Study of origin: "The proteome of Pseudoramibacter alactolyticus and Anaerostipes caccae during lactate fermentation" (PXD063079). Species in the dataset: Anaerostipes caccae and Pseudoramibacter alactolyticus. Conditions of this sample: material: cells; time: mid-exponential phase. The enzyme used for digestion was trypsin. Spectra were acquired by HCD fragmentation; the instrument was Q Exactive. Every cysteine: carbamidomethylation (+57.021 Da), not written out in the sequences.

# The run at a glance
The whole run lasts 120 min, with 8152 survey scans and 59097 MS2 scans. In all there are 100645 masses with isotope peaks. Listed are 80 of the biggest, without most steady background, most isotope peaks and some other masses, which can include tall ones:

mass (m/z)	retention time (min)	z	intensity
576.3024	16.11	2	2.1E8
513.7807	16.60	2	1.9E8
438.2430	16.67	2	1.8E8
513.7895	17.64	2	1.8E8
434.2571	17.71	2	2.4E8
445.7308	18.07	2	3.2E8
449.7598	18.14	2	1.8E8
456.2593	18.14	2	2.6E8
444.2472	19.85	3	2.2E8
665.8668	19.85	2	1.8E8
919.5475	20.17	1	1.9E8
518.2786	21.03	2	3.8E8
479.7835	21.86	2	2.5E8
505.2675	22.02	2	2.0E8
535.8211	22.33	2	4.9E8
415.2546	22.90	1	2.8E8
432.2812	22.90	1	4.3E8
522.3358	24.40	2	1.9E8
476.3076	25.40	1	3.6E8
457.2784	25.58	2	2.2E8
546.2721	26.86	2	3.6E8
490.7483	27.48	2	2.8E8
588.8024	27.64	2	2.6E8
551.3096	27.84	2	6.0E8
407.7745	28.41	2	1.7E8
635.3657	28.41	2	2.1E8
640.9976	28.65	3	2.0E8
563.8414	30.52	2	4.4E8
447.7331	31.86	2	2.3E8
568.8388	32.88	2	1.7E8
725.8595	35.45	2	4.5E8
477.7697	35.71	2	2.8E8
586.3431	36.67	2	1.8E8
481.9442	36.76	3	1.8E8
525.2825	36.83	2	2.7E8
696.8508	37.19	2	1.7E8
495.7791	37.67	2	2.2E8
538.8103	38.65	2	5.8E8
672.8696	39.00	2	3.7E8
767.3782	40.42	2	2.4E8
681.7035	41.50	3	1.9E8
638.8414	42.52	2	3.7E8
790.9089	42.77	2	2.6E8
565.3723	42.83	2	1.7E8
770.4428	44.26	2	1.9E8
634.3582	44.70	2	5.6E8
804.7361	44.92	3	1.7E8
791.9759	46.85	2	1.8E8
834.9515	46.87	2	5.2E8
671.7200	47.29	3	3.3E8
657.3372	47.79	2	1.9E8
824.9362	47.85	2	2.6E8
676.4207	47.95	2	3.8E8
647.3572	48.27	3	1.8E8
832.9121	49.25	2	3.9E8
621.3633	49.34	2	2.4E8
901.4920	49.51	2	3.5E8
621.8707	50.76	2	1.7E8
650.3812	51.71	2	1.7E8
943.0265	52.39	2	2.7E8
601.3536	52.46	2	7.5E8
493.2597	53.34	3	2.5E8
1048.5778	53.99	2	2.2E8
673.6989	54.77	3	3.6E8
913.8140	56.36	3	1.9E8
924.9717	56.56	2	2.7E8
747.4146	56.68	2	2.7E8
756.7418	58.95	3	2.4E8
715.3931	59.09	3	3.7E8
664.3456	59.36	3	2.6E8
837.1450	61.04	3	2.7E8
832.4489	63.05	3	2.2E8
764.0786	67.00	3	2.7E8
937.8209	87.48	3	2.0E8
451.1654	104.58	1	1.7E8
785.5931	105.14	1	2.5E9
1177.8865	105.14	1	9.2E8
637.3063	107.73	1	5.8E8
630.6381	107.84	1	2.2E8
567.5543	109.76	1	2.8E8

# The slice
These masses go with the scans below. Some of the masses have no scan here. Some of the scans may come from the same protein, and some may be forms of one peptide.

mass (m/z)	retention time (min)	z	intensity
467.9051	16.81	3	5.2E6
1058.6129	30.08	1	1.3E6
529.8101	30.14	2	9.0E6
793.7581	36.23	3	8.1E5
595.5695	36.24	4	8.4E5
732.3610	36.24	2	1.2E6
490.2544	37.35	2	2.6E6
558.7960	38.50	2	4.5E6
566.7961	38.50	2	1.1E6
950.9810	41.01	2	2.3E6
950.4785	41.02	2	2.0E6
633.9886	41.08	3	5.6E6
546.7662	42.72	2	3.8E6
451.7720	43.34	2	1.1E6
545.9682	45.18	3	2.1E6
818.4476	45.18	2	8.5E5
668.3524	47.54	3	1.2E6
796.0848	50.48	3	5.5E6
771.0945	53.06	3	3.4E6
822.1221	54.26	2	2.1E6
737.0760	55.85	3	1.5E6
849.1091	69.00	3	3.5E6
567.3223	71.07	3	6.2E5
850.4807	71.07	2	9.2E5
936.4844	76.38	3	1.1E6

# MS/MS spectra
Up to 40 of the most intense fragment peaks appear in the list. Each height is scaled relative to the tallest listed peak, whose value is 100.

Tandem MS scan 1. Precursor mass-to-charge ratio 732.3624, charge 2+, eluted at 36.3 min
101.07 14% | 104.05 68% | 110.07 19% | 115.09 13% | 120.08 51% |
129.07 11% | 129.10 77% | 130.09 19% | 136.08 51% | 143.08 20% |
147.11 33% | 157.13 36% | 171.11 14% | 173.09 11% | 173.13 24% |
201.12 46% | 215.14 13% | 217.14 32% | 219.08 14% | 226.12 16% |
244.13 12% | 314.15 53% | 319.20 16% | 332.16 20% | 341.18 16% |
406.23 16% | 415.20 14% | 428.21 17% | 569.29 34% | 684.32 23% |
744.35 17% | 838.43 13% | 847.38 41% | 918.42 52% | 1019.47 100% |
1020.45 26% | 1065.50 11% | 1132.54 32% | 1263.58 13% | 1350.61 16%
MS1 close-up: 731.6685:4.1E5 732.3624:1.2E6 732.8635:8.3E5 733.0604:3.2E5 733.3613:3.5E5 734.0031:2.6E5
Peptide: ISMLTAYDYSTAK
Confidence: 0.99
Fragment assignments: Imm-M 104.05, y1-H2O 129.10, y1-NH3 130.09, Imm-Y 136.08, y1 147.11, internal TA 173.09, a2 173.13, b2 201.12, internal LT 215.14, internal SM 219.08, b3-H2O 314.15, y3 319.20, b3 332.16, y4 406.23, y5 569.29, y6 684.32, y7 847.38, y8 918.42, y9 1019.47, y10 1132.54, y11 1263.58, y12 1350.61

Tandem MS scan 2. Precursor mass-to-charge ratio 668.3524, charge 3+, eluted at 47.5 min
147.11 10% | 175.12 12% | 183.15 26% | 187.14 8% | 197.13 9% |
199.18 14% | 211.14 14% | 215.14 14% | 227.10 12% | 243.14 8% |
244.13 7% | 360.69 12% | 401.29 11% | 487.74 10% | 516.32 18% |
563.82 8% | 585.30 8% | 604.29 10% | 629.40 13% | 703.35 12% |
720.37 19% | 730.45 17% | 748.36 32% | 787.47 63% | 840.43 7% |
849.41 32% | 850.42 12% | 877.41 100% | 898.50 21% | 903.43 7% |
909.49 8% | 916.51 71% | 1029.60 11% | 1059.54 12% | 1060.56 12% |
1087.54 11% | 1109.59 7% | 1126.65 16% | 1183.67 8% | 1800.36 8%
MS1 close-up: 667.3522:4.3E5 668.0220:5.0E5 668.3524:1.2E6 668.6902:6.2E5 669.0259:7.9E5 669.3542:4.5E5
Peptide: IREEGYEPIEGTLDLIR
Confidence: 0.99
Fragment assignments: y1 175.12, internal PI-CO 183.15, internal TL-CO 187.14, internal TL-H2O 197.13, internal PI 211.14, internal TL 215.14, internal EP 227.10, internal IE 243.14, y3 401.29, b8^2+ 487.74, y4 516.32, y10^2+ 563.82, b5 585.30, y5 629.40, a6 720.37, y6 730.45, b6 748.36, y7 787.47, b15-H2O^2+ 849.41, b7 877.41, y8-H2O 898.50, y8 916.51, y9 1029.60, b9 1087.54, y10 1126.65

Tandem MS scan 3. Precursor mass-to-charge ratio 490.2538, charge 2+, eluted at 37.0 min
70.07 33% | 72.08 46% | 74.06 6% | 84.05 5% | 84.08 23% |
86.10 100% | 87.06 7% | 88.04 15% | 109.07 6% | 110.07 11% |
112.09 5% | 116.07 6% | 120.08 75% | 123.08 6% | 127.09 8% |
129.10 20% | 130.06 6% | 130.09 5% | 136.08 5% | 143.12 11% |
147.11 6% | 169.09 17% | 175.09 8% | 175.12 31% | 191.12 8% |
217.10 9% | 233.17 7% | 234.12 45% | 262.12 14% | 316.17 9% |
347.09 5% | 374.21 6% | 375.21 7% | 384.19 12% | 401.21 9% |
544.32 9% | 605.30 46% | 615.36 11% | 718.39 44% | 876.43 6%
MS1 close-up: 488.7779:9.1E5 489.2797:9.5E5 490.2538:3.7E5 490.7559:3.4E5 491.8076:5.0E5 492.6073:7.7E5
Peptide: NFLGFPER
Confidence: 0.95
Fragment assignments: Imm-P 70.07, Imm-E-H2O 84.05, Imm-L/I 86.10, a1 87.06, Imm-R-NH3 112.09, Imm-F 120.08, y1 175.12, a2 234.12, b2 262.12, y3-NH3 384.19, y3 401.21, y5 605.30, y6 718.39

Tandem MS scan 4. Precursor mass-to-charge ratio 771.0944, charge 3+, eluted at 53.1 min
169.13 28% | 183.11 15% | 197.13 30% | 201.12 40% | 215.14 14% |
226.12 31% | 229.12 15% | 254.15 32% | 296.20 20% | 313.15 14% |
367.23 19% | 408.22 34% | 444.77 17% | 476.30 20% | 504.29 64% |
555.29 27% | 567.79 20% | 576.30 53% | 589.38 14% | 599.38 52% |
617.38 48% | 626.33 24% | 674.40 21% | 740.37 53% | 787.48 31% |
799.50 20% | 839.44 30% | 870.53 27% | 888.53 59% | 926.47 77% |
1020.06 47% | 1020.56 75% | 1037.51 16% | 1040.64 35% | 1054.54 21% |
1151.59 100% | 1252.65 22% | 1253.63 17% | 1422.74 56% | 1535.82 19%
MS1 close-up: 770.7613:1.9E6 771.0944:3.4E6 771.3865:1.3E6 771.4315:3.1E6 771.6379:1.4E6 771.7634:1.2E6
Peptide: ASIPVVAHIGLTPQSVNAFGGFK selected as M+1
Confidence: 0.99
Fragment assignments: internal PV-CO 169.13, internal SI-H2O 183.11, internal PV 197.13, internal SI 201.12, internal LT 215.14, internal PQ 226.12, b3-H2O 254.15, internal PVV 296.20, internal PQS 313.15, internal PVVA 367.23, y4 408.22, b9^2+ 444.77, internal PVVAH 504.29, y5 555.29, y11-NH3^2+ 567.79, y11^2+ 576.30, internal PVVAHI 617.38, y6 626.33, y7 740.37, y8 839.44, b9-H2O 870.53, b9 888.53, y9 926.47, y20^2+ 1020.06, y20^2+ M+1 1020.56, y10-NH3 1037.51, y10 1054.54, y11 1151.59, y12 1252.65, y14 1422.74, y15 1535.82

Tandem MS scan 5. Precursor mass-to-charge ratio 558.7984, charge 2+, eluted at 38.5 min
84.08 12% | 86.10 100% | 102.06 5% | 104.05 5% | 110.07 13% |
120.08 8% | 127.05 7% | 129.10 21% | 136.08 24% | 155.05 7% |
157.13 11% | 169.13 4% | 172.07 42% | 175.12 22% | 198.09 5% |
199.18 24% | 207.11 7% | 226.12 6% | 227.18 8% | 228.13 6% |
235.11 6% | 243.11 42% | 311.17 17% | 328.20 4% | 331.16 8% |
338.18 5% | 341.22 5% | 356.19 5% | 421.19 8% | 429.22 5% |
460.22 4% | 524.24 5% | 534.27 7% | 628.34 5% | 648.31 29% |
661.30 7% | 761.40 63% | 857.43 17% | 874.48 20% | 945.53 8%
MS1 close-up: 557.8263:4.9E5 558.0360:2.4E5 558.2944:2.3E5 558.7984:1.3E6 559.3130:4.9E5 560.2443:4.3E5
Peptide: GNAIINLMDR
Confidence: 0.99
Fragment assignments: Imm-L/I 86.10, Imm-M 104.05, b2-NH3 155.05, b2 172.07, y1 175.12, internal II-CO 199.18, internal II 227.18, internal IN 228.13, b3 243.11, a4 328.20, b4-H2O 338.18, internal IIN 341.22, b4 356.19, y3 421.19, y4 534.27, y5 648.31, y6 761.40, y7 874.48, y8 945.53

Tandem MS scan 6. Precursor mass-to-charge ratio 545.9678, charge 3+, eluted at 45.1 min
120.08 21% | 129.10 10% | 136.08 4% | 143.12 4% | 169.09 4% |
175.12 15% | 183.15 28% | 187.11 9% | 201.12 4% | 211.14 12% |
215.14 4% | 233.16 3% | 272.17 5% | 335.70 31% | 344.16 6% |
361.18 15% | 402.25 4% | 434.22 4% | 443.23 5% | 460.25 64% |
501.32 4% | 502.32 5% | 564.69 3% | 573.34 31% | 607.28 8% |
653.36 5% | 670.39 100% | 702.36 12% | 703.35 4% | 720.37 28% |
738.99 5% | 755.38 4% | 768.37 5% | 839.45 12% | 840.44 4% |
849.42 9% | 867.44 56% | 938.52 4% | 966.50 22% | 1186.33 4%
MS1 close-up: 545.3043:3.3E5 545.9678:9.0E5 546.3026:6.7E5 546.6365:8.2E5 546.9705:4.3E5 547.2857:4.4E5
Peptide: DVGPHTLFVPIVGER
Confidence: 0.99
Fragment assignments: Imm-F 120.08, y1 175.12, internal PI-CO 183.15, a2 187.11, internal PI 211.14, internal TL 215.14, y6^2+ 335.70, y3-NH3 344.16, y3 361.18, b8^2+ 434.22, y4-NH3 443.23, y4 460.25, y5 573.34, b6 607.28, y6-NH3 653.36, y6 670.39, b7-H2O 702.36, b7 720.37, a8 839.45, b8-H2O 849.42, b8 867.44, b9 966.50

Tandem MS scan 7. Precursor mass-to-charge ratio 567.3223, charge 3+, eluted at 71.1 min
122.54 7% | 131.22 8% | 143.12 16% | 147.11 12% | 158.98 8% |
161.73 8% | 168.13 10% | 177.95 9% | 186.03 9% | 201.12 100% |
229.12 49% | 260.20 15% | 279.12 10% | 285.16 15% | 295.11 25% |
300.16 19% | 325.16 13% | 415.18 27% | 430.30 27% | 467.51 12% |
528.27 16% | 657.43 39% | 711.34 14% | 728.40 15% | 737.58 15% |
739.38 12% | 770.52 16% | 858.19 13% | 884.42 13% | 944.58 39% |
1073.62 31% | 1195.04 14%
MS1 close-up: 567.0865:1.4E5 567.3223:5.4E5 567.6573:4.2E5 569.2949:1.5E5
Peptide: DIEGLVESSLNLGILK
Confidence: 0.99
Fragment assignments: y1 147.11, a2 201.12, b2 229.12, y2 260.20, internal NLG 285.16, internal IEG 300.16, b4 415.18, y4 430.30, b5 528.27, y6 657.43, y7 770.52, y9 944.58, y10 1073.62

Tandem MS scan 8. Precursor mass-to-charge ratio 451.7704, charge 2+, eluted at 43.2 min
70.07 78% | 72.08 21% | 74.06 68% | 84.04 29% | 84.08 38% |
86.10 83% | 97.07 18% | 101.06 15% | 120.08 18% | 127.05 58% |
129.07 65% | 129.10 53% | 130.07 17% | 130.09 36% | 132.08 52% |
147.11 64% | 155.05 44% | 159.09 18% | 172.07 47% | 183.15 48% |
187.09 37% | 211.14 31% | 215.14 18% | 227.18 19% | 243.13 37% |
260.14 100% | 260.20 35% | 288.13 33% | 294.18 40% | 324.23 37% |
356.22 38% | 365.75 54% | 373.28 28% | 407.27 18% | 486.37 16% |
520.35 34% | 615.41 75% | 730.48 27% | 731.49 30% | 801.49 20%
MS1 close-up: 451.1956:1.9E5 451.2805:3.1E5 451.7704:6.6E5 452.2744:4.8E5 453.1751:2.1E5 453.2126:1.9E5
Peptide: TWELLLK
Confidence: 0.99
Fragment assignments: a1 74.06, Imm-E-H2O 84.04, Imm-K-NH3 84.08, Imm-L/I 86.10, y1-H2O 129.10, y1-NH3 130.09, y1 147.11, Imm-W 159.09, a2 260.14, y2 260.20, b2 288.13, internal ELL 356.22, y3 373.28, y4 486.37, y5 615.41, y6 801.49

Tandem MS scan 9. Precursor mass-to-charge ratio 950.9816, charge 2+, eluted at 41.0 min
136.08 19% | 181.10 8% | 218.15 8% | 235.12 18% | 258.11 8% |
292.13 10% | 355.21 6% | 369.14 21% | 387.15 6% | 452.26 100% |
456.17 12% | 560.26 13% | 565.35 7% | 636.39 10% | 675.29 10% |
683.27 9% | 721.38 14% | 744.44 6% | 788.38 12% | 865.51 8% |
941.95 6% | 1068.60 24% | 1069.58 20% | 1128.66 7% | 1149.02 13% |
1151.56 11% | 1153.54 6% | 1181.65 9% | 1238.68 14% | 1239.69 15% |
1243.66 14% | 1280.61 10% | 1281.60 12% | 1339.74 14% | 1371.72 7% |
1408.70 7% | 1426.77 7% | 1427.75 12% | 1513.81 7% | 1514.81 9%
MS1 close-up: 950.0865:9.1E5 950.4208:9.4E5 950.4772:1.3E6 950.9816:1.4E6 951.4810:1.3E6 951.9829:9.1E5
Peptide: EEQSSTGLGFDIAIPHAK selected as M+1
Confidence: 0.99
Fragment assignments: y2 218.15, internal PH 235.12, internal EQ 258.11, y3 355.21, b3-H2O 369.14, b3 387.15, y4 452.26, b4-H2O 456.17, y5 565.35, y6 636.39, parent-NH3^2+ 941.95, y10 1068.60, y11 1181.65, y12 1238.68, y12 M+1 1239.69, y13 1339.74, y14 1426.77, y15 1513.81, y15 M+1 1514.81

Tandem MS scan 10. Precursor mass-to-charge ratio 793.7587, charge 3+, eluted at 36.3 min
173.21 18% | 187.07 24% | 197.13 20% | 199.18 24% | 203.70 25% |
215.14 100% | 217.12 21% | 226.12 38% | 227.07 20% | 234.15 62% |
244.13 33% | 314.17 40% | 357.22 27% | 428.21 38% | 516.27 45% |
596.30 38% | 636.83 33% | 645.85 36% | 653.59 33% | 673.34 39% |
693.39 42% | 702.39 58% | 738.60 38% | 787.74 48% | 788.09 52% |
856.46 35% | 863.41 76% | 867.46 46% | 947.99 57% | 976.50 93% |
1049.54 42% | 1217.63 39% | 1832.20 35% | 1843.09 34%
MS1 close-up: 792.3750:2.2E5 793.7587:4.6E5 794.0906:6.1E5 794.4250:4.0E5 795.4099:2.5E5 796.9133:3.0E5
Peptide: EINKEQGLHLQLITDEGNISK
Confidence: 0.90
Fragment assignments: internal EG 187.07, a2 215.14, y2-NH3 217.12, y2 234.15, internal EQGL 428.21, b9-H2O^2+ 516.27, b5-H2O 596.30, b11-H2O^2+ 636.83, b11^2+ 645.85, b12-H2O^2+ 693.39, b12^2+ 702.39, parent-H2O^3+ 787.74, parent-NH3^3+ 788.09, y8 863.41, y17^2+ 947.99, y9 976.50, b9 1049.54, y11 1217.63

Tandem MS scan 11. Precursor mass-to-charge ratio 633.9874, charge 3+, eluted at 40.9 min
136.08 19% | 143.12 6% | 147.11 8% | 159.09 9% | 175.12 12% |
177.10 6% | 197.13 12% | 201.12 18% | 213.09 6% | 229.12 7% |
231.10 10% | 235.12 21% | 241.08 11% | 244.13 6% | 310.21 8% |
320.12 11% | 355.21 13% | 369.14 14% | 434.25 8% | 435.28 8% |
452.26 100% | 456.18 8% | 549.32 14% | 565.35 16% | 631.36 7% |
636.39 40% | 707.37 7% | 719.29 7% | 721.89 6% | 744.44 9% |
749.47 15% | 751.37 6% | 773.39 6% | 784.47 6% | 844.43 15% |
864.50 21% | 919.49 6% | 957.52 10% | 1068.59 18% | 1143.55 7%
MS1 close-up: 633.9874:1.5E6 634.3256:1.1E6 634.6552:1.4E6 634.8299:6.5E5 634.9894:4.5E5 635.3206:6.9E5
Peptide: EEQSSTGLGFDIAIPHAK
Confidence: 0.99
Fragment assignments: y1 147.11, y2-NH3 201.12, internal DI 229.12, a2 231.10, internal PH 235.12, b2-H2O 241.08, internal GFD 320.12, y3 355.21, b3-H2O 369.14, y4-H2O 434.25, y4 452.26, b4-H2O 456.18, y5 565.35, y6 636.39, b7 719.29, y7 749.47, y8 864.50, y10 1068.59

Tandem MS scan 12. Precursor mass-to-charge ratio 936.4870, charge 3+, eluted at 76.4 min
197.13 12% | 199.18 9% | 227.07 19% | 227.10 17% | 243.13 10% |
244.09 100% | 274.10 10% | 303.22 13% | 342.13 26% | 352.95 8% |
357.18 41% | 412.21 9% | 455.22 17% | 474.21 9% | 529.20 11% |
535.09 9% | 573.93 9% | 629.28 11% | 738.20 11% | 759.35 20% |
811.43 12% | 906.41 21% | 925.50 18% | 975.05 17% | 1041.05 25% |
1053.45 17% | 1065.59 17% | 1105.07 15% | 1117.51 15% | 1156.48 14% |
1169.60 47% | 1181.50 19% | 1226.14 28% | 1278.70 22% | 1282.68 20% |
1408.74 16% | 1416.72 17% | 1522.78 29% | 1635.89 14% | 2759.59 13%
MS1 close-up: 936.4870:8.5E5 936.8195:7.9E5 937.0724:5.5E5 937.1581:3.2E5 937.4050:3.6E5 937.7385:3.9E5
Peptide: DQIIEEMVTLLDEGGVLADKEAYKK
Confidence: 0.90
Fragment assignments: b2-NH3 227.07, internal IE 243.13, b2 244.09, b3 357.18, y17^2+ 925.50, y18^2+ 975.05, y9 1065.59, y20^2+ 1105.07, y21^2+ 1169.60, y22^2+ 1226.14, y12 1278.70, y23^2+ 1282.68, y14 1522.78

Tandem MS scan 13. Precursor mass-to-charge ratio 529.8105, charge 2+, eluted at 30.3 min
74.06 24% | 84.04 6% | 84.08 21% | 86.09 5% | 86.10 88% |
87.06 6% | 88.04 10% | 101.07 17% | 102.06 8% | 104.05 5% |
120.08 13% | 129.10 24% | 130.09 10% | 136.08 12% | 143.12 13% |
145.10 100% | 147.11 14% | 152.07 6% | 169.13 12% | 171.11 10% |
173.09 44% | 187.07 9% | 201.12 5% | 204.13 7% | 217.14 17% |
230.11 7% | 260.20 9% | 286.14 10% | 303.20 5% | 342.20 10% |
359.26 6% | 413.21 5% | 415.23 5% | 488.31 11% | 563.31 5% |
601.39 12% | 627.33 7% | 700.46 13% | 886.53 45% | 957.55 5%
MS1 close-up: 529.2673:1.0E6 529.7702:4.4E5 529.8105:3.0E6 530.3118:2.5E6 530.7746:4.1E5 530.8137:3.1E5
Peptide: TAGEVIEVLK
Confidence: 0.99
Fragment assignments: a1 74.06, Imm-E-H2O 84.04, Imm-K-NH3 84.08, Imm-L/I 86.10, Imm-E 102.06, y1-H2O 129.10, y1-NH3 130.09, a2 145.10, y1 147.11, b2 173.09, internal GE 187.07, b3 230.11, y2 260.20, internal GEV 286.14, internal EVI 342.20, y3 359.26, y4 488.31, y5 601.39, y6 700.46, y8 886.53, y9 957.55

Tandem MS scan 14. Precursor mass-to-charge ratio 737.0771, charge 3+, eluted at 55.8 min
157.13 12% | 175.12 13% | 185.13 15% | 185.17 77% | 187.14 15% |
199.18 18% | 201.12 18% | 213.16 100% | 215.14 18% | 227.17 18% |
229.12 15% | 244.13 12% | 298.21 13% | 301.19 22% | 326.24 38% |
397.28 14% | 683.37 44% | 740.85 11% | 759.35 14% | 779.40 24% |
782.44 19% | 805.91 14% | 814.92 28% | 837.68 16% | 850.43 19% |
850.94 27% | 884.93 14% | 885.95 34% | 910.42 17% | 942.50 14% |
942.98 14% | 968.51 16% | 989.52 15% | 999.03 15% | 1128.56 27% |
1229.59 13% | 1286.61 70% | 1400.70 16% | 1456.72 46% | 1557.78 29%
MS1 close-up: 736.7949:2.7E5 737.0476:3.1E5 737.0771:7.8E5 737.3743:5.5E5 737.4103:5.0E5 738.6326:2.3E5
Peptide: LVLLAAATGLGTCWVGSTYKK
Confidence: 0.99
Fragment assignments: internal LA-CO 157.13, internal LA 185.13, a2 185.17, internal LL-CO 199.18, b2 213.16, internal LL 227.17, internal AAT 244.13, internal LLA 298.21, b3 326.24, internal VLLA 397.28, y6 683.37, y14^2+ 779.40, y7 782.44, y15-H2O^2+ 805.91, y15^2+ 814.92, y16^2+ 850.43, y16^2+ M+1 850.94, y17^2+ 885.95, y18^2+ 942.50, y8 968.51, y19^2+ 999.03, y9 1128.56, y10 1229.59, y11 1286.61, y13 1456.72, y14 1557.78

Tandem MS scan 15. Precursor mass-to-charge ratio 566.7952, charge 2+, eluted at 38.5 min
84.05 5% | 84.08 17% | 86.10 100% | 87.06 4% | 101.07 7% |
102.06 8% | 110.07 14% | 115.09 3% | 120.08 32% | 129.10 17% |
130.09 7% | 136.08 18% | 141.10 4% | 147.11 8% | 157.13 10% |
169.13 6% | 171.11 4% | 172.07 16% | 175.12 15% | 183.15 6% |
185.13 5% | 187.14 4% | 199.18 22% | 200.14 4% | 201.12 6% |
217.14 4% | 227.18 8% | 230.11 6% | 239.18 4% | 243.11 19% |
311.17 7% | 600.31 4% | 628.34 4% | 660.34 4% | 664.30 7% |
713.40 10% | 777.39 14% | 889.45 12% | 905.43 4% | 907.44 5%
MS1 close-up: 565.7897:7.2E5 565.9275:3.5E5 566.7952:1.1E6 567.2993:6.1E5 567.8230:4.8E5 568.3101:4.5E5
Against scan 5, this peptide measures about 15.99 Da heavier. The peaks in common include scan 5's b2, b3 and y1. Shifted by that mass: scan 5's y5 to 664.30, y6 to 777.39.
Peptide: GNAIINLM(+15.99)DR
Confidence: 0.99
Fragment assignments: Imm-L/I 86.10, Imm-N 87.06, b2 172.07, y1 175.12, b3 243.11, y5-CH4SO 600.31, y5 664.30, y6-CH4SO 713.40, y6 777.39

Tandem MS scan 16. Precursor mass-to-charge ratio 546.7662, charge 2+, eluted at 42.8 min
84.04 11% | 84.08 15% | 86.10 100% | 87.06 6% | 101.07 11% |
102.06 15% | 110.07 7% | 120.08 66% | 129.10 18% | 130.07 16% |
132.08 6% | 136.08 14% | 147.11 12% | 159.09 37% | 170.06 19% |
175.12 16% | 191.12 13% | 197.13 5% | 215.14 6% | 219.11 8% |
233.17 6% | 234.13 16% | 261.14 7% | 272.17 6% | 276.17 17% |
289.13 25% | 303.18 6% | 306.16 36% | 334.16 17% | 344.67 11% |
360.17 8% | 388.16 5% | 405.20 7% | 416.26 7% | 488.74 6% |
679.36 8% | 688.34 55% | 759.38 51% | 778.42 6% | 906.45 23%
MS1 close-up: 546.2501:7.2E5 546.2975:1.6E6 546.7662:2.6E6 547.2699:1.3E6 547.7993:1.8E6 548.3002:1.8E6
Peptide: WFAPWETR
Confidence: 0.99
Fragment assignments: Imm-E-H2O 84.04, Imm-E 102.06, Imm-F 120.08, Imm-W 159.09, y1 175.12, internal FA-CO 191.12, internal FA 219.11, y2 276.17, a2 306.16, b2 334.16, y5^2+ 344.67, y5 688.34, y6 759.38, y7 906.45

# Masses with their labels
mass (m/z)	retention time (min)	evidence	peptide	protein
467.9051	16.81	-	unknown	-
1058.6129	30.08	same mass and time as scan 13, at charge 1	TAGEVIEVLK	fruA
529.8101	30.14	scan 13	TAGEVIEVLK	fruA
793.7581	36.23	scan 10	EINKEQGLHLQLITDEGNISK	Putative nitroreductase TM1586 domain-containing protein (B0MFC9)
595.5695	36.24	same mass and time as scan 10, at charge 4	EINKEQGLHLQLITDEGNISK	Putative nitroreductase TM1586 domain-containing protein (B0MFC9)
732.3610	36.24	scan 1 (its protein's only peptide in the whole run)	ISMLTAYDYSTAK	panB (rests on one peptide)
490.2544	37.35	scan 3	NFLGFPER	Cof-like hydrolase (B0MDJ8)
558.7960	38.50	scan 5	GNAIINLMDR	Cof-like hydrolase (B0MDJ8)
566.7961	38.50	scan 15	GNAIINLM(+15.99)DR	Cof-like hydrolase (B0MDJ8)
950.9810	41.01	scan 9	EEQSSTGLGFDIAIPHAK selected as M+1	fruA
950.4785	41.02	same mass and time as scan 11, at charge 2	EEQSSTGLGFDIAIPHAK	fruA
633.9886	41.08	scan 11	EEQSSTGLGFDIAIPHAK	fruA
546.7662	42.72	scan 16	WFAPWETR	Cof-like hydrolase (B0MDJ8)
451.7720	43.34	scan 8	TWELLLK	pepD
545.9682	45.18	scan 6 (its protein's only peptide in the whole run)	DVGPHTLFVPIVGER	murF (rests on one peptide)
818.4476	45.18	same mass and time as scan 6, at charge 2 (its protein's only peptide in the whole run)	DVGPHTLFVPIVGER	murF (rests on one peptide)
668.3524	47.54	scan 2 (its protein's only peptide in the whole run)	IREEGYEPIEGTLDLIR	HAD hydrolase, family IA, variant 3 (B0MAI4) (rests on one peptide)
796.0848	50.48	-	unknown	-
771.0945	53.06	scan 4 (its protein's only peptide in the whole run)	ASIPVVAHIGLTPQSVNAFGGFK selected as M+1	panB (rests on one peptide)
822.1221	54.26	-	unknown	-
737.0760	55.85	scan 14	LVLLAAATGLGTCWVGSTYKK	Putative nitroreductase TM1586 domain-containing protein (B0MFC9)
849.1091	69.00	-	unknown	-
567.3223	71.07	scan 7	DIEGLVESSLNLGILK	pepD
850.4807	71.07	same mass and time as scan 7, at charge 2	DIEGLVESSLNLGILK	pepD
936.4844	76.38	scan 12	DQIIEEMVTLLDEGGVLADKEAYKK	fruA

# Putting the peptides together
- Scans 1 and 4: 2 peptides of 3-methyl-2-oxobutanoate hydroxymethyltransferase (panB, B0MHZ7, Anaerostipes caccae). These scans cover residues 18-30 and 130-152 of its 275 residues.
- Scans 3, 5, 15 and 16: 3 peptides of Cof-like hydrolase (ANACAC_01641, B0MDJ8, Anaerostipes caccae). These scans cover residues 127-142 and 193-202 of its 265 residues.
- Scans 7 and 8: 2 peptides of Cytosol non-specific dipeptidase (pepD, B0ME18, Anaerostipes caccae). These scans cover residues 356-371 and 490-496 of its 502 residues.
- Scans 9, 11, 12 and 13: 3 peptides of PTS system fructose-specific EIIABC component (fruA, B0MEG1, Anaerostipes caccae). These scans cover residues 22-46, 52-69 and 138-147 of its 149 residues.
- Scans 10 and 14: 2 peptides of Putative nitroreductase TM1586 domain-containing protein (ANACAC_02464, B0MFC9, Anaerostipes caccae). These scans cover residues 35-55 and 92-112 of its 240 residues.